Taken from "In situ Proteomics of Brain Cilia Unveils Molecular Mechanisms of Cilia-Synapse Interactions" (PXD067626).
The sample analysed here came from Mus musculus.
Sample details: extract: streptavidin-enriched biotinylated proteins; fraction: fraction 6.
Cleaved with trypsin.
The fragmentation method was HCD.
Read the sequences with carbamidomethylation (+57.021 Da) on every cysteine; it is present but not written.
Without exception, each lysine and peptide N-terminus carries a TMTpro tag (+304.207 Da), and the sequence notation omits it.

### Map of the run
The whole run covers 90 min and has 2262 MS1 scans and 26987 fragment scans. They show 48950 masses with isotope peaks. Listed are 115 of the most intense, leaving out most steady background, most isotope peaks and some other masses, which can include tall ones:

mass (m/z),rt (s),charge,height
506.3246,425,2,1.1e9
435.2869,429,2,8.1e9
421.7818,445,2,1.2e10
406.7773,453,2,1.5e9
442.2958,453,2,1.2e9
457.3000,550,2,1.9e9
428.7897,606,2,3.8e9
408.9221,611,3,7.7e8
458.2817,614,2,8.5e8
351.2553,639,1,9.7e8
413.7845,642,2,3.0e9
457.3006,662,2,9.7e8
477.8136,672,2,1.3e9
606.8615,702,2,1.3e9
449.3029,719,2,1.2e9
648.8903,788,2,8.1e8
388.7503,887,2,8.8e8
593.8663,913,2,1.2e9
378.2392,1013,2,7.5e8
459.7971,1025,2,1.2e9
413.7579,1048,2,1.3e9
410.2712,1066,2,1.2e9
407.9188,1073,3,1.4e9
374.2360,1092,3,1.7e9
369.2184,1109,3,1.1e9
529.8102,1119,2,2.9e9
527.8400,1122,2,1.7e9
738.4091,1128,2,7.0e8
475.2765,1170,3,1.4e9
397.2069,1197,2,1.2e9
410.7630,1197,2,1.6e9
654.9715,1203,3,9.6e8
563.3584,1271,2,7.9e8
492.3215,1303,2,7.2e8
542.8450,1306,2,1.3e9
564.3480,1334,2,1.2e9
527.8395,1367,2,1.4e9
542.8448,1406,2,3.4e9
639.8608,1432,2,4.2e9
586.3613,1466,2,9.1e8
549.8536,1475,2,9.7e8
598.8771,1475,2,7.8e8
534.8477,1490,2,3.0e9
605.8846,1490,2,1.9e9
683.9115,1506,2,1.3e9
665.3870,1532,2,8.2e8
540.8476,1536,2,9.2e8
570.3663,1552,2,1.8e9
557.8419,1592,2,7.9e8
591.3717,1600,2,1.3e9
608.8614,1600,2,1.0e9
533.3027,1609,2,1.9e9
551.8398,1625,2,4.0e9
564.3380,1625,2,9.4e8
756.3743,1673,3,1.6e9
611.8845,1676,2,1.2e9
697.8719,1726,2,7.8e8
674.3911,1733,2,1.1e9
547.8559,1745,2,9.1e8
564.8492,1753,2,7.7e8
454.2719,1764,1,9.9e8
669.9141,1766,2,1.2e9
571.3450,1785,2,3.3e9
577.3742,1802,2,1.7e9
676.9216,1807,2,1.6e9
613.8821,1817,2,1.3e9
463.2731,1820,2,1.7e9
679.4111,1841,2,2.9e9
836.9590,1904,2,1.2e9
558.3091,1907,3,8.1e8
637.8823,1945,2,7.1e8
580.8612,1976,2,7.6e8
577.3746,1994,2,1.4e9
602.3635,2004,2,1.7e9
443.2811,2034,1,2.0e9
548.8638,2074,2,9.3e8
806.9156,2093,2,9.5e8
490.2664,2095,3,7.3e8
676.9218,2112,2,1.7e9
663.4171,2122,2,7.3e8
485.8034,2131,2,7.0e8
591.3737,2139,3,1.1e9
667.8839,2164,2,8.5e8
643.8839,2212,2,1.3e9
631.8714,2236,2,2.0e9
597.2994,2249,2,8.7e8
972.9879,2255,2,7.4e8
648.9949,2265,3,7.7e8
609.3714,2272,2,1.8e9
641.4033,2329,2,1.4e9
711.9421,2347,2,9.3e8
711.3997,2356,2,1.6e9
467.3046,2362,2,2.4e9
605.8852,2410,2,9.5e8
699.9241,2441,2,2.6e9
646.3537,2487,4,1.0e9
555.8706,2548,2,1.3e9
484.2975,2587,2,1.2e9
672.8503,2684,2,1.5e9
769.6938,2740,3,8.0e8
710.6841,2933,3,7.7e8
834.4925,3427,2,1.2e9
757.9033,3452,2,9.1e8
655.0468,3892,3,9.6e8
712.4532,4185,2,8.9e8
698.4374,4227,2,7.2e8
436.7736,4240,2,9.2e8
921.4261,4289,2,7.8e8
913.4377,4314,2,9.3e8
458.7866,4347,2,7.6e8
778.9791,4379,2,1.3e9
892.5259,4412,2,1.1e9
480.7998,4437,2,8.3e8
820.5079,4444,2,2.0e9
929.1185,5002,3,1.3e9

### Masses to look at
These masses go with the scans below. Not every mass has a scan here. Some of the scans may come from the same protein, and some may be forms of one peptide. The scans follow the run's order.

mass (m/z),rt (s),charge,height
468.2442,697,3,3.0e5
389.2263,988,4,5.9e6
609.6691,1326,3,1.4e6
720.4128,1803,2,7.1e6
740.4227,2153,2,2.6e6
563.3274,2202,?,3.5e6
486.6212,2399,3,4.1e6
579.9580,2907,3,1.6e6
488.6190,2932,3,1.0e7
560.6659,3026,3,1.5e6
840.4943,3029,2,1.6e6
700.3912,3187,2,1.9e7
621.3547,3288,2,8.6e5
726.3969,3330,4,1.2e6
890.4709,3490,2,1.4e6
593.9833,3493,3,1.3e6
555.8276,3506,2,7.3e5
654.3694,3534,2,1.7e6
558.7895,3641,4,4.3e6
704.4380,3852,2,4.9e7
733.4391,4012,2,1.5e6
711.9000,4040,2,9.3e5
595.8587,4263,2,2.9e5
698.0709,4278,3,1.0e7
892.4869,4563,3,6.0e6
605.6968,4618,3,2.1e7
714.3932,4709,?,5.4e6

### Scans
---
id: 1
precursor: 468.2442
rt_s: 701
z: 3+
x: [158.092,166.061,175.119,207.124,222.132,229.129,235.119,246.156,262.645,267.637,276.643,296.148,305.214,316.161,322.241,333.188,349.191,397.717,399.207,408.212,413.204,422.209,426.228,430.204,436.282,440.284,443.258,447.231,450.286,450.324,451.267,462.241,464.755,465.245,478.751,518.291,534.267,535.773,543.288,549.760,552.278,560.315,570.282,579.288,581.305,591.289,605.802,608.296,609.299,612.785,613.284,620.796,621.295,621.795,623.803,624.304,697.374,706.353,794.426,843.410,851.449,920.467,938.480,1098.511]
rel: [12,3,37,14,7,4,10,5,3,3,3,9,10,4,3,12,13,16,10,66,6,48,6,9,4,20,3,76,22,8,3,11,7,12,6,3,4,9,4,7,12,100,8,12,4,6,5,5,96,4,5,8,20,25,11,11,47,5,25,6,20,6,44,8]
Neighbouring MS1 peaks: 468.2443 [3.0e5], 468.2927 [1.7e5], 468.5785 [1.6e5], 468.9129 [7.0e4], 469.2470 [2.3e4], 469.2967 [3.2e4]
Fragment matches: 158.092 = y1-NH3, 175.119 = y1, 207.124 = int. PH-CO, 229.129 = y2-NH3, 235.119 = int. PH, 246.156 = y2, 305.214 = whole tag, 316.161 = y3-NH3, 333.188 = y3, 349.191 = y6++, 397.717 = y7++, 413.204 = b5-H2O++, 422.209 = b5++, 426.228 = y8++, 430.204 = y4-NH3, 447.231 = y4, 462.241 = precursor-H2O+++, 465.245 = b1, 478.751 = b6++, 534.267 = b2-H2O, 535.773 = b7++, 543.288 = y5-NH3, 552.278 = b2, 560.315 = y5, 570.282 = b8-H2O++, 579.288 = b8++, 581.305 = a3, 591.289 = b3-H2O, 605.802 = b9-H2O++, 609.299 = b3, 697.374 = y6, 706.353 = b4, 794.426 = y7, 843.410 = b5, 851.449 = y8, 920.467 = y9-H2O, 938.480 = y9
Ranking: {"CSGPHINSAR": "secure"}
Source protein: Myotubularin-related protein 5 (Sbf1, Q6ZPE2)

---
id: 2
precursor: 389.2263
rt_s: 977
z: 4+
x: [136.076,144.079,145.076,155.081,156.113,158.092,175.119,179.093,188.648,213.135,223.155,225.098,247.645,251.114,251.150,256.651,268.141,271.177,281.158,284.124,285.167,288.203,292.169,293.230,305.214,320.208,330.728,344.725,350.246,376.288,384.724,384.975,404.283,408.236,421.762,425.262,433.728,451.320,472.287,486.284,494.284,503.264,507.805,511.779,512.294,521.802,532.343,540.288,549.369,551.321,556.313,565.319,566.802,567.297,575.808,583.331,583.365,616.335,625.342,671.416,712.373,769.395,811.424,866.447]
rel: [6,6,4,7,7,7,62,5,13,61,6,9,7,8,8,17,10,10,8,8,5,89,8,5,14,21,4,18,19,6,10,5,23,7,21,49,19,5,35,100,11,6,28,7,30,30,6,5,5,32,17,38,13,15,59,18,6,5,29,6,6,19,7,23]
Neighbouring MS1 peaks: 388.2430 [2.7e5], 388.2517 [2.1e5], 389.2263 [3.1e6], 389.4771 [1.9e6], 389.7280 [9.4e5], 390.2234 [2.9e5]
Fragment matches: 155.081 = int. PG, 158.092 = y1-NH3, 175.119 = y1, 213.135 = y3++, 223.155 = int. HL-CO, 225.098 = int. SH, 247.645 = y4-H2O++, 251.150 = int. HL, 256.651 = y4++, 271.177 = y2-NH3, 284.124 = int. PGE, 285.167 = int. QR, 288.203 = y2, 292.169 = y5++, 305.214 = whole tag, 344.725 = b3++, 376.288 = a1, 384.724 = precursor-H2O++++, 384.975 = precursor-H2O++++ iso1, 404.283 = b1, 408.236 = y3-NH3, 421.762 = b5++, 425.262 = y3, 433.728 = y8++, 486.284 = b6++, 494.284 = y4-H2O, 503.264 = y9-NH3++, 511.779 = y9++, 512.294 = y4, 521.802 = b7++, 532.343 = b2, 556.313 = b8-H2O++, 565.319 = b8++, 566.802 = y10-H2O++, 567.297 = y10-NH3++, 575.808 = y10++, 583.331 = y5, 671.416 = b3-NH3, 712.373 = y6, 769.395 = y7, 866.447 = y8
Ranking: {"VQRPGEASHLR": "secure"}
Source protein: Myotubularin-related protein 5 (Sbf1, Q6ZPE2)

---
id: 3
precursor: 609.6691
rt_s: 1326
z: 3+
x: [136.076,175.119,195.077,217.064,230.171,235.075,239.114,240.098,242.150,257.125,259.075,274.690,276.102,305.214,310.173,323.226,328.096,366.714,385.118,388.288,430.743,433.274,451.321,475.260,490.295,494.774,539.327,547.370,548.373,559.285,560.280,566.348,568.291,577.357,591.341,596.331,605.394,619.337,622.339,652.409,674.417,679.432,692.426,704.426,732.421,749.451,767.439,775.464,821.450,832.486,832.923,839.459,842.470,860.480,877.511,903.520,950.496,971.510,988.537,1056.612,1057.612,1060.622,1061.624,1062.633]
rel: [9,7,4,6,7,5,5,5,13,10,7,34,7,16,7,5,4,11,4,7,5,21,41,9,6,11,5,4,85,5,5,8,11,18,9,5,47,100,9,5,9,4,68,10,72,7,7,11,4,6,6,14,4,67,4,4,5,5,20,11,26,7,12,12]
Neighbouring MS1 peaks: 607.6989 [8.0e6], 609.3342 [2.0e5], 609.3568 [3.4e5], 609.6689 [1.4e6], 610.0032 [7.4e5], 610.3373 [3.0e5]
Fragment matches: 217.064 = int. M[Oxidation]S-H2O, 235.075 = int. M[Oxidation]S, 242.150 = int. LQ, 257.125 = int. QQ, 274.690 = y2++, 276.102 = int. QM[Oxidation], 305.214 = whole tag, 433.274 = b1, 451.321 = y1, 475.260 = y6-H2O++, 490.295 = b2, 548.373 = y2, 591.341 = a3, 605.394 = y3, 619.337 = b3, 674.417 = y4-H2O, 692.426 = y4, 704.426 = a4, 732.421 = b4, 775.464 = y5-CH4SO, 821.450 = y5-H2O, 832.486 = a5, 839.459 = y5, 842.470 = b5-H2O, 860.480 = b5, 903.520 = y6-CH4SO, 950.496 = y6-NH3, 971.510 = b6-NH3, 988.537 = b6
Ranking: {"QGELQQM[Oxidation]SGPK": "secure"}
Source protein: Ephexin-1 (Ngef, Q8CHT1)

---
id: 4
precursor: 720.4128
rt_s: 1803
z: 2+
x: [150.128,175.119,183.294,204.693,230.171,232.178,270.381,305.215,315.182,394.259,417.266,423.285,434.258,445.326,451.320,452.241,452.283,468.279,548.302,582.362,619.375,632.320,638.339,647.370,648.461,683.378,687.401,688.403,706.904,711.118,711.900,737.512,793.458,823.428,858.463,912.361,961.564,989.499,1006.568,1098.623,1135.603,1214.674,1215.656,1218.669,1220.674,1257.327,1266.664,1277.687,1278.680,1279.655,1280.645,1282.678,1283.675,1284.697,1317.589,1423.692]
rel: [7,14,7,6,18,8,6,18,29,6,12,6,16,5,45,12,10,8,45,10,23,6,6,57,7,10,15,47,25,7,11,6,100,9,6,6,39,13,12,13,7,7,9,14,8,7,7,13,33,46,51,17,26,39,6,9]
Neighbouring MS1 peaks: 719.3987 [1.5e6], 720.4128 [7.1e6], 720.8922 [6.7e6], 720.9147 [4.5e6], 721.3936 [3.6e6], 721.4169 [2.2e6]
Fragment matches: 305.215 = whole tag, 434.258 = b1, 451.320 = y1, 548.302 = b2, 582.362 = y2, 619.375 = a3, 647.370 = b3, 711.900 = precursor-NH3++, 793.458 = y4, 858.463 = b5, 989.499 = b6, 1006.568 = y6
Ranking: {"ENVPNMK": "probable"}
Source protein: Transforming growth factor beta receptor type 3 (Tgfbr3, O88393)

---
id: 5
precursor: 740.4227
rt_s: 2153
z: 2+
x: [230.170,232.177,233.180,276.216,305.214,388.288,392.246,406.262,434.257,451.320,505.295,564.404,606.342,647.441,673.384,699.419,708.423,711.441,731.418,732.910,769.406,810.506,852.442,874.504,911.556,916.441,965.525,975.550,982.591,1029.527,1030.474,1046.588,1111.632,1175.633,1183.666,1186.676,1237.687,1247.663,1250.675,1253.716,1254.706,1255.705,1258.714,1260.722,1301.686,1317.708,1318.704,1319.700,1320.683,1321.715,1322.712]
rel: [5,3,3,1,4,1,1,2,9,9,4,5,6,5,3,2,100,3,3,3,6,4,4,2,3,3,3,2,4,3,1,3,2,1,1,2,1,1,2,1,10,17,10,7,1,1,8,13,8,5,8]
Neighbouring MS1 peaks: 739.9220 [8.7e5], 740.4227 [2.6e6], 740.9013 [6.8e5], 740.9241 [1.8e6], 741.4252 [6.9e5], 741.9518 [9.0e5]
Fragment matches: 305.214 = whole tag, 406.262 = a1, 434.257 = b1, 451.320 = y1, 505.295 = b2, 564.404 = y2, 606.342 = b3, 647.441 = y3-CH4SO, 708.423 = precursor-CH4SO++, 711.441 = y3, 731.418 = precursor-H2O++, 769.406 = b4, 810.506 = y4-CH4SO, 852.442 = b5-CH4SO, 874.504 = y4, 911.556 = y5-CH4SO, 916.441 = b5, 965.525 = b6-CH4SO, 975.550 = y5, 982.591 = y6-CH4SO, 1029.527 = b6, 1046.588 = y6
Ranking: {"EATYM[Oxidation]LK": "secure"}
Source protein: Ephexin-1 (Ngef, Q8CHT1)

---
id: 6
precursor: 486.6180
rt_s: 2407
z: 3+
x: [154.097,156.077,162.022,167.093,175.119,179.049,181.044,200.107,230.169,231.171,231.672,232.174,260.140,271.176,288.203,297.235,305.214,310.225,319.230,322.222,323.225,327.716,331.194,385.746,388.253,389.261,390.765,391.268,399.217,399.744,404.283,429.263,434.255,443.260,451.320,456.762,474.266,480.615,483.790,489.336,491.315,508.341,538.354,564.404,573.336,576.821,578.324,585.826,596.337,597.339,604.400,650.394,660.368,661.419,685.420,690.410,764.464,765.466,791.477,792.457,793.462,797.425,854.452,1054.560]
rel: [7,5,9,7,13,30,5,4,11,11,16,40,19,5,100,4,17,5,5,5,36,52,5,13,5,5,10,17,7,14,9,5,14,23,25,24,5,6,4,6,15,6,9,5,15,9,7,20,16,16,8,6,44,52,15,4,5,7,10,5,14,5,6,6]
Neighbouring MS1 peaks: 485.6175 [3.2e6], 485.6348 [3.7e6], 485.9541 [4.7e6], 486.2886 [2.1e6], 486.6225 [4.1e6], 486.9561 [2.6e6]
Fragment matches: 175.119 = y1, 271.176 = y2-NH3, 288.203 = y2, 305.214 = whole tag, 399.217 = y7++, 399.744 = b5++, 404.283 = b1, 434.255 = b6-H2O++, 443.260 = b6++, 474.266 = y4, 480.615 = precursor-H2O+++, 483.790 = b7-H2O++, 491.315 = b2, 573.336 = y5, 576.821 = b9-H2O++, 585.826 = b9++, 604.400 = b3, 660.368 = y6, 661.419 = b4, 797.425 = y7, 854.452 = y8, 1054.560 = y10
Ranking: {"VSLGHSVADLR": "secure"}
Source protein: N-acetylglucosamine-6-phosphate deacetylase (Amdhd2, Q8JZV7)

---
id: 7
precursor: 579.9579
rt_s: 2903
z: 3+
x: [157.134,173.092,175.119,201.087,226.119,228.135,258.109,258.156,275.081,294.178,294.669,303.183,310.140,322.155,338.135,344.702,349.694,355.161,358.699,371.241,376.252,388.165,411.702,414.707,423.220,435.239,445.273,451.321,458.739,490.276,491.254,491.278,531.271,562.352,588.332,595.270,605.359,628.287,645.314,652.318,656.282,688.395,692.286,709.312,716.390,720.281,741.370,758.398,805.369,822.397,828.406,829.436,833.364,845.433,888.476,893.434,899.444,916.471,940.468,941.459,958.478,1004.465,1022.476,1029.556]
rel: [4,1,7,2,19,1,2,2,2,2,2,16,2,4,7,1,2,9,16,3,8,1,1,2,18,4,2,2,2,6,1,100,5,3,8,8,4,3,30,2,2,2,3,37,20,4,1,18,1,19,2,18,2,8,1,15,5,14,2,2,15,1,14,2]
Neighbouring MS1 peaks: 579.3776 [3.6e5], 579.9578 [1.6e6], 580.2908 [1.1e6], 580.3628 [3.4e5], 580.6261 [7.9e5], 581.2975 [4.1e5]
Fragment matches: 173.092 = int. EA-CO, 175.119 = y1, 201.087 = int. EA, 226.119 = int. PQ, 228.135 = int. IN, 258.109 = int. QE, 258.156 = y2-CH4SO, 275.081 = int. NC, 322.155 = y2, 355.161 = y5++, 371.241 = y3-CH4SO, 376.252 = b1, 388.165 = int. INC, 411.702 = y6++, 435.239 = y3, 491.278 = b2, 531.271 = y4-CH4SO, 588.332 = b3, 595.270 = y4, 645.314 = y5-CH4SO, 688.395 = a4, 692.286 = y5-NH3, 709.312 = y5, 716.390 = b4, 758.398 = y6-CH4SO, 805.369 = y6-NH3, 822.397 = y6, 828.406 = b5-NH3, 829.436 = y7-CH4SO, 845.433 = b5, 888.476 = a6, 893.434 = y7, 899.444 = b6-NH3, 916.471 = b6, 958.478 = y8-CH4SO, 1004.465 = y8-H2O, 1022.476 = y8, 1029.556 = b7
Ranking: {"ADPQEAINCLM[Oxidation]R": "secure"}
Source protein: Alpha-soluble NSF attachment protein (Napa, Q9DB05)

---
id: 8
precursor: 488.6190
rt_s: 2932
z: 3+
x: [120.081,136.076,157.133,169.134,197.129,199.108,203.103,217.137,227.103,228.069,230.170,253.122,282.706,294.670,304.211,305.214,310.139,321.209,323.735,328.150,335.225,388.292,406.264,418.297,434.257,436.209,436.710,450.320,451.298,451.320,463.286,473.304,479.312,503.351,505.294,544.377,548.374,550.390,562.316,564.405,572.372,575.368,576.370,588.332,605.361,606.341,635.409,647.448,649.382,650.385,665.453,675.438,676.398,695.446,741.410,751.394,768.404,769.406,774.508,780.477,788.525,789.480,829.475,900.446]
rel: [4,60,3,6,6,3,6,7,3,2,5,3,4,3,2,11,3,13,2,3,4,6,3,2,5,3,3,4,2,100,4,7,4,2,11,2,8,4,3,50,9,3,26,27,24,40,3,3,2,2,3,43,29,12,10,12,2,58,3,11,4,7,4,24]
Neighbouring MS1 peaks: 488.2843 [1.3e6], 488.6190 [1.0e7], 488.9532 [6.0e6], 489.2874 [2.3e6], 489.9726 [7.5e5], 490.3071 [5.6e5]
Relative to scan 5, this peptide measures about 16.00 Da lighter. Shared peaks include that scan's b1, b2, b3, b4, y1 and y2. Shifted by that mass: scan 5's b5 to 900.446, y3 to 695.446.
Fragment matches: 136.076 = Y immonium, 282.706 = y2++, 305.214 = whole tag, 406.264 = a1, 434.257 = b1, 451.320 = y1, 505.294 = b2, 564.405 = y2, 588.332 = b3-H2O, 606.341 = b3, 695.446 = y3, 741.410 = a4, 751.394 = b4-H2O, 769.406 = b4, 900.446 = b5
Ranking: {"EATYMLK": "probable"}
Source protein: Ephexin-1 (Ngef, Q8CHT1)

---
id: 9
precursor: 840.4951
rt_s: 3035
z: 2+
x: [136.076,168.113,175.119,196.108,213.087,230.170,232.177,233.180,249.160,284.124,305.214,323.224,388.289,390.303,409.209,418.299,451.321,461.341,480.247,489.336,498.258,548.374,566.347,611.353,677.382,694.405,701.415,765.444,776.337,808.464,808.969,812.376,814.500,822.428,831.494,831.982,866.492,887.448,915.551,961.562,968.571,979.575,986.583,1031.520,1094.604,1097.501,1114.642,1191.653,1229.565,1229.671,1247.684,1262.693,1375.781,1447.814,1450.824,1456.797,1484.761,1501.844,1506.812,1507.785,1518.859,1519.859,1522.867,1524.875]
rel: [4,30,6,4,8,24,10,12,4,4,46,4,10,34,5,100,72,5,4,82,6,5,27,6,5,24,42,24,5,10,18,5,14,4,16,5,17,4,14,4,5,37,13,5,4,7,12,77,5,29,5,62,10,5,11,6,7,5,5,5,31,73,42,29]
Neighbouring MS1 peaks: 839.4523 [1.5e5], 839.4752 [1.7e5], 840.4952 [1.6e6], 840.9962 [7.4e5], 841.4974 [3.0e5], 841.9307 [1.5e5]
Fragment matches: 213.087 = int. PD, 284.124 = int. APD, 305.214 = whole tag, 390.303 = a1, 418.299 = b1, 451.321 = y1, 461.341 = a2, 489.336 = b2, 498.258 = int. PDLTA, 566.347 = y2, 677.382 = y3-NH3, 694.405 = y3, 701.415 = b4, 765.444 = y4, 814.500 = b5, 831.494 = precursor-H2O++, 831.982 = precursor-NH3++, 866.492 = y5, 915.551 = b6, 961.562 = y6-H2O, 968.571 = b7-H2O, 979.575 = y6, 986.583 = b7, 1094.604 = y7, 1114.642 = b8, 1191.653 = y8, 1229.671 = b9, 1262.693 = y9
Ranking: {"IAPDLTAQDK": "secure"}
Source protein: Dihydroorotate dehydrogenase (quinone), mitochondrial (Dhodh, O35435)

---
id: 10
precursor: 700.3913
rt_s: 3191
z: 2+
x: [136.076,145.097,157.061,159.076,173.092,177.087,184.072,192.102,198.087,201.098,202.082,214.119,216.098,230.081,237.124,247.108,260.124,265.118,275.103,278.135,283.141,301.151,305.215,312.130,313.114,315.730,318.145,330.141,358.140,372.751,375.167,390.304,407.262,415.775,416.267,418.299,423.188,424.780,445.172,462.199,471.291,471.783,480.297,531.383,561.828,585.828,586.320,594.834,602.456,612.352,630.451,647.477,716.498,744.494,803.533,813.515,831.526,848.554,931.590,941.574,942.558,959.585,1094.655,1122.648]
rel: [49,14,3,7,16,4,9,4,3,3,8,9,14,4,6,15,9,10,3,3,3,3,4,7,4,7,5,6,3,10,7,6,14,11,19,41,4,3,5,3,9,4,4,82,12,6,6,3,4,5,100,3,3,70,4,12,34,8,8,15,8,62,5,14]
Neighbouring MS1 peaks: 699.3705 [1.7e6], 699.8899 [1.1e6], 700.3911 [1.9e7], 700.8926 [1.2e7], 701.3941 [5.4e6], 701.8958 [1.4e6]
Fragment matches: 136.076 = Y immonium, 145.097 = int. TA-CO, 159.076 = y2-H2O, 173.092 = int. TA, 177.087 = y2, 184.072 = int. NS-H2O, 198.087 = int. SQ-H2O, 202.082 = int. NS, 214.119 = int. VN, 216.098 = int. SQ, 237.124 = int. YT-CO, 247.108 = int. YT-H2O, 260.124 = y3-H2O, 265.118 = int. YT, 278.135 = y3, 283.141 = int. VNS-H2O, 301.151 = int. VNS, 305.215 = whole tag, 312.130 = int. NSQ-H2O, 330.141 = int. NSQ, 390.304 = a1, 418.299 = b1, 423.188 = y4-H2O, 531.383 = b2, 602.456 = a3, 630.451 = b3, 716.498 = a4, 744.494 = b4, 803.533 = a5, 813.515 = b5-H2O, 831.526 = b5, 931.590 = a6, 941.574 = b6-H2O, 942.558 = b6-NH3, 959.585 = b6, 1094.655 = a7, 1122.648 = b7
Ranking: {"ILVNSQYTAS": "secure"}
Source protein: Alpha-1,3/1,6-mannosyltransferase ALG2 (Alg2, Q9DBE8)

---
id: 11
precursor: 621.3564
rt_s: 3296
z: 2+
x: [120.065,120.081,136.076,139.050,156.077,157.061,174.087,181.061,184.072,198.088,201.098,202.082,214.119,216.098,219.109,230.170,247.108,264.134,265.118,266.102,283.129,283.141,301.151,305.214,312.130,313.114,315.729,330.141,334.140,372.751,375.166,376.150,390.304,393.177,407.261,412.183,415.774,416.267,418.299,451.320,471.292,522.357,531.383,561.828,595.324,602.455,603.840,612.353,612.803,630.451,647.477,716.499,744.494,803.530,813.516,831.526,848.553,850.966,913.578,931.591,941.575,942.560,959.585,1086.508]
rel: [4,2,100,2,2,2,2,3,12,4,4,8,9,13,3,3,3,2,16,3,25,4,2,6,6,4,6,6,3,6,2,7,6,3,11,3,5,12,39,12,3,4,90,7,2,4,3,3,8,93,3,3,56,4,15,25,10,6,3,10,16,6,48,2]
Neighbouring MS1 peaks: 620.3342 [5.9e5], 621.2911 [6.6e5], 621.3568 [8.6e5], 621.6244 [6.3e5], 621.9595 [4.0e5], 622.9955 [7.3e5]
Compared with scan 10, this peptide measures about 158.07 Da lighter. Recurring here: that scan's b1, b2, b3, b4, b5 and b6. Shifted by that mass: scan 10's y3 to 120.065 (y1 here).
Fragment matches: 120.065 = y1, 136.076 = Y immonium, 174.087 = int. NS-CO, 184.072 = int. NS-H2O, 198.088 = int. SQ-H2O, 202.082 = int. NS, 214.119 = int. VN, 216.098 = int. SQ, 265.118 = y2-H2O, 283.129 = y2, 283.141 = int. VNS-H2O, 301.151 = int. VNS, 305.214 = whole tag, 312.130 = int. NSQ-H2O, 330.141 = int. NSQ, 390.304 = a1, 393.177 = y3-H2O, 418.299 = b1, 531.383 = b2, 602.455 = a3, 612.353 = precursor-H2O++, 630.451 = b3, 716.499 = a4, 744.494 = b4, 803.530 = a5, 813.516 = b5-H2O, 831.526 = b5, 931.591 = a6, 941.575 = b6-H2O, 942.560 = b6-NH3, 959.585 = b6
Ranking: {"ILVNSQYT": "secure"}
Source protein: Alpha-1,3/1,6-mannosyltransferase ALG2 (Alg2, Q9DBE8)

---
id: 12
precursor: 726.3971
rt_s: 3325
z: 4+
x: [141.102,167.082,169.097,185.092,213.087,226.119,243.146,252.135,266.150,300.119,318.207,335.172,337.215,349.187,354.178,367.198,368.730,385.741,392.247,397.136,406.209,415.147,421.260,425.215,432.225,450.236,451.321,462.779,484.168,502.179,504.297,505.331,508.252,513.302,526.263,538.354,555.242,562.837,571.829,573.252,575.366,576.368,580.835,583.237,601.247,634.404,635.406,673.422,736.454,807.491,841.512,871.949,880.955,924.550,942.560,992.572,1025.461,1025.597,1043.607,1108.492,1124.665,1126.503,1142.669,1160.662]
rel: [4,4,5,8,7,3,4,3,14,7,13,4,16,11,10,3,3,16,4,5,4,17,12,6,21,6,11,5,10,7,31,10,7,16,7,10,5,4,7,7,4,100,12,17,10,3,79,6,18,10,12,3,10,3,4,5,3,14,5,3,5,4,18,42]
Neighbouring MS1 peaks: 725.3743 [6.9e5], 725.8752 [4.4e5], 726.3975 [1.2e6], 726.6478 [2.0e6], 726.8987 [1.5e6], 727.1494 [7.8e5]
Fragment matches: 318.207 = y3++, 392.247 = b1, 451.321 = y1, 504.297 = y6-H2O++, 513.302 = y6++, 562.837 = y7++, 635.406 = y3, 1025.597 = y6, 1124.665 = y7
Ranking: {"SFLDSRHLDHYTVYNLSPK via the M+2 peak": "outside chance"}
Source protein: Auxilin (Dnajc6, Q80TZ3), if the peptide is right

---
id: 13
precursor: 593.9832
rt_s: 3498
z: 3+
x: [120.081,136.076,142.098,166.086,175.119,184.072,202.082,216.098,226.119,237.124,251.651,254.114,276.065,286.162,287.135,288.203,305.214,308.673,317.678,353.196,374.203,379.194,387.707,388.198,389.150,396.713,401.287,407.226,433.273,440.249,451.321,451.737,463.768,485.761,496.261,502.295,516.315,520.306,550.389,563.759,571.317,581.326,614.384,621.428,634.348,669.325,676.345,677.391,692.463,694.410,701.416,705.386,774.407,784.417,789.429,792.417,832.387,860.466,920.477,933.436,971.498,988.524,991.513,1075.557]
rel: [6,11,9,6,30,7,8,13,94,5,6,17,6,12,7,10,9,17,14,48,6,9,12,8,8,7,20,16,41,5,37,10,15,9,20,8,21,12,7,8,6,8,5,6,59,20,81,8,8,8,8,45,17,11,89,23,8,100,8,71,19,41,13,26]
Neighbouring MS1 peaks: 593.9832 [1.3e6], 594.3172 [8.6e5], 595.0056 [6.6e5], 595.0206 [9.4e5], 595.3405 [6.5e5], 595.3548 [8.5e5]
Fragment matches: 175.119 = y1, 184.072 = int. SN-H2O, 202.082 = int. SN, 216.098 = int. SQ, 276.065 = int. CD, 287.135 = int. ASQ, 288.203 = y2, 305.214 = whole tag, 389.150 = int. LCD, 401.287 = y3, 433.273 = b1, 485.761 = y8-H2O++, 502.295 = b2-H2O, 516.315 = y4, 520.306 = b2, 634.348 = b3, 676.345 = y5, 677.391 = a4, 705.386 = b4, 774.407 = b5-H2O, 789.429 = y6, 792.417 = b5, 860.466 = y7, 920.477 = b6, 971.498 = y8-NH3, 988.524 = y8, 991.513 = b7, 1075.557 = y9
Ranking: {"QSNASQALCDIIR": "secure"}
Source protein: Serine/threonine-protein phosphatase 6 regulatory subunit 2 (Ppp6r2, Q8R3Q2)

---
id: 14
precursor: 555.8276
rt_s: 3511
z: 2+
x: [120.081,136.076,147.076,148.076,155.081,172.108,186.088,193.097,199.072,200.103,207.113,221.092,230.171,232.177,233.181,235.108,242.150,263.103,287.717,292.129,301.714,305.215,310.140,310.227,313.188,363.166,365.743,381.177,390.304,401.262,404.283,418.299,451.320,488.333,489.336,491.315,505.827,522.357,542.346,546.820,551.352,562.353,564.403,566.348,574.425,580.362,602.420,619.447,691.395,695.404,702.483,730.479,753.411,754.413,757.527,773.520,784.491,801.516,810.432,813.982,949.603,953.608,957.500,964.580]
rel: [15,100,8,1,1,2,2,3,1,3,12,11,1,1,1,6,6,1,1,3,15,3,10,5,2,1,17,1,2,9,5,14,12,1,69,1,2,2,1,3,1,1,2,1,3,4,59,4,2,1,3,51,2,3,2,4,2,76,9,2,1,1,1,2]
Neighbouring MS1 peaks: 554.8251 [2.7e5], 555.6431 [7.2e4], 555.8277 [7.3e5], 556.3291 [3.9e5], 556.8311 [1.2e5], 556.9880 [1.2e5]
Fragment matches: 136.076 = Y immonium, 147.076 = y2, 172.108 = int. QA-CO, 193.097 = int. YG-CO, 200.103 = int. QA, 207.113 = int. AY-CO, 221.092 = int. YG, 235.108 = int. AY, 242.150 = int. IQ, 292.129 = y3-H2O, 305.215 = whole tag, 310.140 = y3, 313.188 = int. AIQ, 363.166 = y4-H2O, 381.177 = y4, 390.304 = a1, 418.299 = b1, 489.336 = b2, 546.820 = precursor-H2O++, 574.425 = a3, 602.420 = b3, 702.483 = a4, 730.479 = b4, 773.520 = a5, 784.491 = b5-NH3, 801.516 = b5, 964.580 = b6
Ranking: {"LAIQAYGA": "secure"}
Source protein: Serine racemase (Srr, Q9QZX7)

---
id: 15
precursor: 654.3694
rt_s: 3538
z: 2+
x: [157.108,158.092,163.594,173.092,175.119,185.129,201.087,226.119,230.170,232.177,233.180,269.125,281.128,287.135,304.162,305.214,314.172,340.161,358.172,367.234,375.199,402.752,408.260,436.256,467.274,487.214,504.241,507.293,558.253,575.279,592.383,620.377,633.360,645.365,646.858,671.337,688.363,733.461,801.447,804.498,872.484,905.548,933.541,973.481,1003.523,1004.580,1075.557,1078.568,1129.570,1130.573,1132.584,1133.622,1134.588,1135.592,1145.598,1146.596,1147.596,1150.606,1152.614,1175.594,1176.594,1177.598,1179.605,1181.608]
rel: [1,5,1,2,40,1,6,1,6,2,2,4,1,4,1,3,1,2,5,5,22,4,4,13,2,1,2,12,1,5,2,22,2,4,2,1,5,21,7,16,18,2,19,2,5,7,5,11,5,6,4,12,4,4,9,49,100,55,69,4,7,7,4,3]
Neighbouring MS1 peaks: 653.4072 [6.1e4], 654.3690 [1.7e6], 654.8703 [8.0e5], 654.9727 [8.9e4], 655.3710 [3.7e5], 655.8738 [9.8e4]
Fragment matches: 157.108 = y1-H2O, 158.092 = y1-NH3, 175.119 = y1, 287.135 = y2-NH3, 304.162 = y2, 305.214 = whole tag, 314.172 = int. LAE, 358.172 = y3-NH3, 375.199 = y3, 408.260 = a1, 436.256 = b1, 487.214 = y4-NH3, 504.241 = y4, 507.293 = b2, 558.253 = y5-NH3, 575.279 = y5, 592.383 = a3, 620.377 = b3, 645.365 = precursor-H2O++, 671.337 = y6-NH3, 688.363 = y6, 733.461 = b4, 801.447 = y7, 804.498 = b5, 872.484 = y8, 905.548 = a6, 933.541 = b6, 1004.580 = b7, 1133.622 = b8
Ranking: {"MALLAEAER": "secure"}
Source protein: Alpha-soluble NSF attachment protein (Napa, Q9DB05)

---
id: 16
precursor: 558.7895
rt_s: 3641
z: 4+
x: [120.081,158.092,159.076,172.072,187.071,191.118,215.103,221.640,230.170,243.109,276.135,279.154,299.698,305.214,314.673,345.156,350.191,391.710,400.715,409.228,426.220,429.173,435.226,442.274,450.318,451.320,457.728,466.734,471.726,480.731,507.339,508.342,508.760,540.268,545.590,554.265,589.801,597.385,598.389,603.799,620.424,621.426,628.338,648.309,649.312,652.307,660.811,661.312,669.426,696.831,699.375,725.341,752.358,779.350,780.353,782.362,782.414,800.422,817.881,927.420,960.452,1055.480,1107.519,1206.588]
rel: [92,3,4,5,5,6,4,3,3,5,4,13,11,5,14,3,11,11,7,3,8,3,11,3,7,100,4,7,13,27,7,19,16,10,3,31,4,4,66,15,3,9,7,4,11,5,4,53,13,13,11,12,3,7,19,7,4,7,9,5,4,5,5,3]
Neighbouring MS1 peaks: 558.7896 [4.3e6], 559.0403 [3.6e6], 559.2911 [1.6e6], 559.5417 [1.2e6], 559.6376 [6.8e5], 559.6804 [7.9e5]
Fragment matches: 120.081 = F immonium, 159.076 = int. DA-CO, 172.072 = int. GN, 187.071 = int. DA, 215.103 = int. VD, 221.640 = b1++, 243.109 = int. AGN, 279.154 = b2++, 299.698 = y2++, 305.214 = whole tag, 314.673 = b3++, 350.191 = b4++, 391.710 = b5-H2O++, 400.715 = b5++, 442.274 = b1, 451.320 = y1, 471.726 = b6-H2O++, 480.731 = b6++, 554.265 = b7++, 598.389 = y2, 603.799 = b8++, 628.338 = b3, 652.307 = b9-H2O++, 661.312 = b9++, 669.426 = y3, 696.831 = b10++, 699.375 = b4, 725.341 = b11++, 782.362 = b12++, 782.414 = b5-H2O, 800.422 = b5, 817.881 = b13++, 960.452 = b6, 1107.519 = b7, 1206.588 = b8
Ranking: {"HDAATCFVDAGNAFK": "secure"}
Source protein: Alpha-soluble NSF attachment protein (Napa, Q9DB05)

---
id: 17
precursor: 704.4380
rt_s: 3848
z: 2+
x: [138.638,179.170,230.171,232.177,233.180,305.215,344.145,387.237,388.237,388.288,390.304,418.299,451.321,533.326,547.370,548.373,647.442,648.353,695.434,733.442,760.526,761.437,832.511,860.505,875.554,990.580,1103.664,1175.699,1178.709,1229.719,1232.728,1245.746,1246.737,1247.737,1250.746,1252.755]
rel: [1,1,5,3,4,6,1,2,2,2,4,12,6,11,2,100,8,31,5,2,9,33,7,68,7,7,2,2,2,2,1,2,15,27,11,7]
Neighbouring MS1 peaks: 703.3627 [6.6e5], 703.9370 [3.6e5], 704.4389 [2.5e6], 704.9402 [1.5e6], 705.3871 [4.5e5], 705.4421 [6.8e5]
Fragment matches: 305.215 = whole tag, 344.145 = int. DDL, 390.304 = a1, 418.299 = b1, 451.321 = y1, 533.326 = b2, 548.373 = y2, 647.442 = y3, 648.353 = b3, 695.434 = precursor-H2O++, 733.442 = a4, 760.526 = y4, 761.437 = b4, 832.511 = a5, 860.505 = b5, 875.554 = y5, 990.580 = y6
Ranking: {"IDDLVPK": "secure"}
Source protein: Alpha-1,3/1,6-mannosyltransferase ALG2 (Alg2, Q9DBE8)

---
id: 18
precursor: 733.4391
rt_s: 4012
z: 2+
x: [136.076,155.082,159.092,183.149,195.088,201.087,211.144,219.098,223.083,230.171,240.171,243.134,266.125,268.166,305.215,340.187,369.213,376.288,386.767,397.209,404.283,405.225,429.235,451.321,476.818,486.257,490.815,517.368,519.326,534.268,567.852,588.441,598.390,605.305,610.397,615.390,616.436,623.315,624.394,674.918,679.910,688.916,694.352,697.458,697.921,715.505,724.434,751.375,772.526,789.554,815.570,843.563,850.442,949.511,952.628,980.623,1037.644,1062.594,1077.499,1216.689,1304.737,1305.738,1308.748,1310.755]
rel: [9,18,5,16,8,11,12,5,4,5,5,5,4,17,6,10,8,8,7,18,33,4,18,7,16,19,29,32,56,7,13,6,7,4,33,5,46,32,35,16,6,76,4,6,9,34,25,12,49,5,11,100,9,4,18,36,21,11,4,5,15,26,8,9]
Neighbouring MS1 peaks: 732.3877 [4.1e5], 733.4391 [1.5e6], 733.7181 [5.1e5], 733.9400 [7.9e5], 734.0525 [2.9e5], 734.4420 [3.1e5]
Fragment matches: 155.082 = int. GP, 183.149 = int. PL-CO, 195.088 = int. HG, 201.087 = y2-H2O, 211.144 = int. PL, 219.098 = y2, 243.134 = int. LE, 266.125 = int. GAH, 268.166 = int. GPL, 305.215 = whole tag, 340.187 = int. PLE, 376.288 = a1, 397.209 = int. GPLE, 404.283 = b1, 405.225 = int. HGPL, 429.235 = y4, 486.257 = y5, 490.815 = b7++, 517.368 = b2, 519.326 = b8++, 567.852 = b9++, 588.441 = a3, 605.305 = y6-H2O, 615.390 = b10-H2O++, 616.436 = b3, 623.315 = y6, 624.394 = b10++, 679.910 = b11-H2O++, 688.916 = b11++, 694.352 = y7, 715.505 = b4, 724.434 = precursor-H2O++, 751.375 = y8, 772.526 = b5, 815.570 = a6, 843.563 = b6, 850.442 = y9, 949.511 = y10, 952.628 = a7, 980.623 = b7, 1037.644 = b8, 1062.594 = y11
Ranking: {"VLVVGAHGPLEA": "secure"}
Source protein: Monofunctional C1-tetrahydrofolate synthase, mitochondrial (Mthfd1l, Q3V3R1)

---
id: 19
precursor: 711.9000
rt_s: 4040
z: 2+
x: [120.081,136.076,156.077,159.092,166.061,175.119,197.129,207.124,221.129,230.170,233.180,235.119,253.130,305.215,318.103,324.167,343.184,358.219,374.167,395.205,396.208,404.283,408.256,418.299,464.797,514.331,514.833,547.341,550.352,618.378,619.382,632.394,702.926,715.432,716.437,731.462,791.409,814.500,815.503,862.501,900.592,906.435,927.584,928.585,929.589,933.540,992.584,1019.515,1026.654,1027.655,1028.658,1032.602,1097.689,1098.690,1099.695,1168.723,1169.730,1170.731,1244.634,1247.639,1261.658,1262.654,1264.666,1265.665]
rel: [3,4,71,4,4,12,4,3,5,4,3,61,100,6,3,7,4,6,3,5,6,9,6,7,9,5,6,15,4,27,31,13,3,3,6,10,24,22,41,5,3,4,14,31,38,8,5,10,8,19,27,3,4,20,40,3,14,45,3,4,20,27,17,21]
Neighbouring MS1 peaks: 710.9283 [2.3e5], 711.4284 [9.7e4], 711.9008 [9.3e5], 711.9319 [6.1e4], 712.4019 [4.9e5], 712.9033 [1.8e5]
Fragment matches: 175.119 = y1, 305.215 = whole tag, 374.167 = y3-NH3, 396.208 = y7++, 404.283 = b1, 632.394 = b3, 731.462 = b4, 791.409 = y7, 862.501 = b5, 906.435 = y8, 933.540 = b6, 1019.515 = y9, 1032.602 = b7
Ranking: {"VLDVMAVSER": "probable"}
Source protein: Ephexin-1 (Ngef, Q8CHT1)

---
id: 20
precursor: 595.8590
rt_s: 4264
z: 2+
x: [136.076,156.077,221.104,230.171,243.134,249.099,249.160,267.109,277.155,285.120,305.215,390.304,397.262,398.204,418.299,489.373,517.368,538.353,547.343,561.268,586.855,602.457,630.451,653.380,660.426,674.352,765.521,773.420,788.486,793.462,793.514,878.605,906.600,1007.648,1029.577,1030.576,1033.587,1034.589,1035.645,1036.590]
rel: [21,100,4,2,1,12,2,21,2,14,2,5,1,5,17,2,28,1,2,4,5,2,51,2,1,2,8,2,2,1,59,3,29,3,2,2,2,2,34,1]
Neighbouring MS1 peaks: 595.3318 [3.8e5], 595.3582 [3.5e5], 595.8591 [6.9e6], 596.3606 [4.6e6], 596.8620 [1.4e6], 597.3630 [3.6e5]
Fragment matches: 136.076 = Y immonium, 156.077 = y1, 243.134 = int. LE, 249.160 = int. LY-CO, 267.109 = y2-H2O, 277.155 = int. LY, 285.120 = y2, 305.215 = whole tag, 390.304 = a1, 398.204 = y3, 418.299 = b1, 489.373 = a2, 517.368 = b2, 561.268 = y4, 586.855 = precursor-H2O++, 602.457 = a3, 630.451 = b3, 674.352 = y5, 765.521 = a4, 773.420 = y6, 793.514 = b4, 878.605 = a5, 906.600 = b5, 1007.648 = a6, 1035.645 = b6
Ranking: {"LVLYLEH": "secure"}
Source protein: Prosaposin (Psap, Q61207)

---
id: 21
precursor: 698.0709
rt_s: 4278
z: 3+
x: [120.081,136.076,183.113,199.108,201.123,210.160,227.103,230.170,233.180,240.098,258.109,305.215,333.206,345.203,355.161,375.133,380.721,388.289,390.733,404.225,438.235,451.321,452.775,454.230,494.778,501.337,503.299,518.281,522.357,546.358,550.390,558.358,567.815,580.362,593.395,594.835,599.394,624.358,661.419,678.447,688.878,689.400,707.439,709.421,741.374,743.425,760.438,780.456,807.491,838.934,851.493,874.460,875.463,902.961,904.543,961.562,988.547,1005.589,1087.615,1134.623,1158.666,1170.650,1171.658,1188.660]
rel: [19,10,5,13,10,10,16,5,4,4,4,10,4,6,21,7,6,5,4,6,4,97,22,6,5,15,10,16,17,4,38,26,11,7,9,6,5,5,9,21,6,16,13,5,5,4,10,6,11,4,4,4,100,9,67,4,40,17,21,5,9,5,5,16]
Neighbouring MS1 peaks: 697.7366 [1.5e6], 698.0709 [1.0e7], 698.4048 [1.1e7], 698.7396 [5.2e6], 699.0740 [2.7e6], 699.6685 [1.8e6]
Fragment matches: 183.113 = int. VT-H2O, 199.108 = int. TP, 201.123 = int. VT, 227.103 = int. PE, 240.098 = int. EQ-H2O, 258.109 = int. EQ, 305.215 = whole tag, 355.161 = int. PEQ, 375.133 = int. GMAD, 451.321 = y1, 452.775 = y5++, 454.230 = int. PEQV, 501.337 = b2, 503.299 = y6++, 550.390 = y2, 558.358 = b3, 661.419 = y3-NH3, 678.447 = y3, 689.400 = b4, 760.438 = b5, 807.491 = y4, 875.463 = b6, 904.543 = y5, 988.547 = b7, 1005.589 = y6, 1087.615 = b8, 1170.650 = b9-H2O, 1171.658 = b9-H2O iso1, 1188.660 = b9
Ranking: {"PVGMADLVTPEQVK": "secure"}
Source protein: Auxilin (Dnajc6, Q80TZ3)

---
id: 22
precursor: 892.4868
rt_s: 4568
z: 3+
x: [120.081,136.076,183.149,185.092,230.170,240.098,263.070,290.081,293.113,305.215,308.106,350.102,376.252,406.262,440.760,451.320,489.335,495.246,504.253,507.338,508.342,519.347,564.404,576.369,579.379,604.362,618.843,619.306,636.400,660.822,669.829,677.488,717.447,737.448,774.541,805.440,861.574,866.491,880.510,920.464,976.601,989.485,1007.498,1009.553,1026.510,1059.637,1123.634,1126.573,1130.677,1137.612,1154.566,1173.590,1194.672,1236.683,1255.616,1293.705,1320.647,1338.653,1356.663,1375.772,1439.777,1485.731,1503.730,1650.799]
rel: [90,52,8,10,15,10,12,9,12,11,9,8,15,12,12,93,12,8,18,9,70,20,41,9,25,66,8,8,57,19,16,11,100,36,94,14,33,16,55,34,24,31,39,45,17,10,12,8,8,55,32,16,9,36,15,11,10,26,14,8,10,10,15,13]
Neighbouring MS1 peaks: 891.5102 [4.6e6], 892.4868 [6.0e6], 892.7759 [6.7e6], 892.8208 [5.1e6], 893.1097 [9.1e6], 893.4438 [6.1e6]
Fragment matches: 136.076 = Y immonium, 185.092 = int. SP, 263.070 = int. M[Oxidation]D, 293.113 = int. YE, 305.215 = whole tag, 350.102 = int. M[Oxidation]DS, 376.252 = b1, 451.320 = y1, 489.335 = b2, 564.404 = y2, 576.369 = a3, 604.362 = b3, 677.488 = y3, 717.447 = b4, 774.541 = y4, 861.574 = y5, 880.510 = b5, 976.601 = y6, 1009.553 = b6, 1059.637 = y7-CH4SO, 1123.634 = y7, 1130.677 = y8-CH4SO, 1137.612 = b7, 1194.672 = y8, 1236.683 = b8, 1293.705 = b9, 1375.772 = y11-CH4SO, 1439.777 = y11
Ranking: {"AIDIYEQVGTSAM[Oxidation]DSPLLK": "secure"}
Source protein: Alpha-soluble NSF attachment protein (Napa, Q9DB05)

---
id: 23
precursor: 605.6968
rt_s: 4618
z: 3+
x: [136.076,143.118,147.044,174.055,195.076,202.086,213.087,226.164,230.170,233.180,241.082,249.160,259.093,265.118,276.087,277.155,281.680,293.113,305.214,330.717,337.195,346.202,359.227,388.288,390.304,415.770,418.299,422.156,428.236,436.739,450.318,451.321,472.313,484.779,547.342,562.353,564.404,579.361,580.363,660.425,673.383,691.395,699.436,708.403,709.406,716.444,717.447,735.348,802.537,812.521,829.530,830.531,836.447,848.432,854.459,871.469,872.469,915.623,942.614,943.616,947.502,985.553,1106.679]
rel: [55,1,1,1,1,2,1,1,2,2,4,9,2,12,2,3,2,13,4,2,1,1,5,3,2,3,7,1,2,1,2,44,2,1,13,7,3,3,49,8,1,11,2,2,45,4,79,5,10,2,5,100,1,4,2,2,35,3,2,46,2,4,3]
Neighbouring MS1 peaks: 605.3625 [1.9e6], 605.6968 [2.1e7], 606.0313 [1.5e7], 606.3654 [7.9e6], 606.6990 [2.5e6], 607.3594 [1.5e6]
Fragment matches: 136.076 = Y immonium, 226.164 = y1++, 241.082 = int. EE-H2O, 249.160 = int. LY-CO, 259.093 = int. EE, 265.118 = int. YE-CO, 277.155 = int. LY, 281.680 = y2-H2O++, 293.113 = int. YE, 305.214 = whole tag, 346.202 = y3-H2O++, 390.304 = a1, 418.299 = b1, 422.156 = int. YEE, 436.739 = y4++, 451.321 = y1, 547.342 = b2, 562.353 = y2-H2O, 580.363 = y2, 660.425 = b3, 691.395 = y3-H2O, 699.436 = b4-H2O, 709.406 = y3, 717.447 = b4, 802.537 = a5, 812.521 = b5-H2O, 830.531 = b5, 854.459 = y4-H2O, 872.469 = y4, 915.623 = a6, 943.616 = b6, 985.553 = y5, 1106.679 = b7
Ranking: {"IELGLLYEEK": "secure"}
Source protein: Myotubularin-related protein 5 (Sbf1, Q6ZPE2)

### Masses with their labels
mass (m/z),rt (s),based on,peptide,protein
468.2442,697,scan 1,CSGPHINSAR,Sbf1
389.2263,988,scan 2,VQRPGEASHLR,Sbf1
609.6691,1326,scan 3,QGELQQM[Oxidation]SGPK,Ngef
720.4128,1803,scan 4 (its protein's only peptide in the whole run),ENVPNMK,Tgfbr3 (rests on one peptide)
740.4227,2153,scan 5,EATYM[Oxidation]LK,Ngef
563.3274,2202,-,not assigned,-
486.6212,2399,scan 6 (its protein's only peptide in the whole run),VSLGHSVADLR,Amdhd2 (rests on one peptide)
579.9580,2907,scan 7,ADPQEAINCLM[Oxidation]R,Napa
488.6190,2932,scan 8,EATYMLK,Ngef
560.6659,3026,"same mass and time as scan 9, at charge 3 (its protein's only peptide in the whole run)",IAPDLTAQDK,Dhodh (rests on one peptide)
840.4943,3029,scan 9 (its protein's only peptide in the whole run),IAPDLTAQDK,Dhodh (rests on one peptide)
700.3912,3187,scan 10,ILVNSQYTAS,Alg2
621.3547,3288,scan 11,ILVNSQYT,Alg2
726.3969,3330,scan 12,SFLDSRHLDHYTVYNLSPK via the M+2 peak (only a guess),"Dnajc6, if the peptide is right"
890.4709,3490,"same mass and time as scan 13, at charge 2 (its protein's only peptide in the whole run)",QSNASQALCDIIR,Ppp6r2 (rests on one peptide)
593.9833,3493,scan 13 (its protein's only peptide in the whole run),QSNASQALCDIIR,Ppp6r2 (rests on one peptide)
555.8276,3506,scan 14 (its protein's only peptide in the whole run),LAIQAYGA,Srr (rests on one peptide)
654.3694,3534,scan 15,MALLAEAER,Napa
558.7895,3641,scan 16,HDAATCFVDAGNAFK,Napa
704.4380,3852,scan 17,IDDLVPK,Alg2
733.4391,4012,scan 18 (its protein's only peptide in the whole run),VLVVGAHGPLEA,Mthfd1l (rests on one peptide)
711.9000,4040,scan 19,VLDVMAVSER,Ngef
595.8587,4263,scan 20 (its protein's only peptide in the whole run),LVLYLEH,Psap (rests on one peptide)
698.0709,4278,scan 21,PVGMADLVTPEQVK,Dnajc6
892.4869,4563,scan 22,AIDIYEQVGTSAM[Oxidation]DSPLLK,Napa
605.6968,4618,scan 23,IELGLLYEEK,Sbf1
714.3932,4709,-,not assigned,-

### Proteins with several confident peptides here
- Scans 1, 2 and 23: 3 peptides of Myotubularin-related protein 5 (Sbf1, Q6ZPE2). These scans cover residues 489-499, 552-561 and 1532-1541 of its 1867 residues.
- Scans 3, 5, 8 and 19: 3 peptides of Ephexin-1 (Ngef, Q8CHT1). These scans cover residues 321-330, 493-503 and 576-582 of its 710 residues.
- Scans 7, 15, 16 and 22: 4 peptides of Alpha-soluble NSF attachment protein (Napa, Q9DB05). These scans cover residues 11-19, 79-93, 95-106 and 181-199 of its 295 residues.
- Scans 10, 11 and 17: 3 peptides of Alpha-1,3/1,6-mannosyltransferase ALG2 (Alg2, Q9DBE8). These scans cover residues 173-182 and 216-222 of its 415 residues.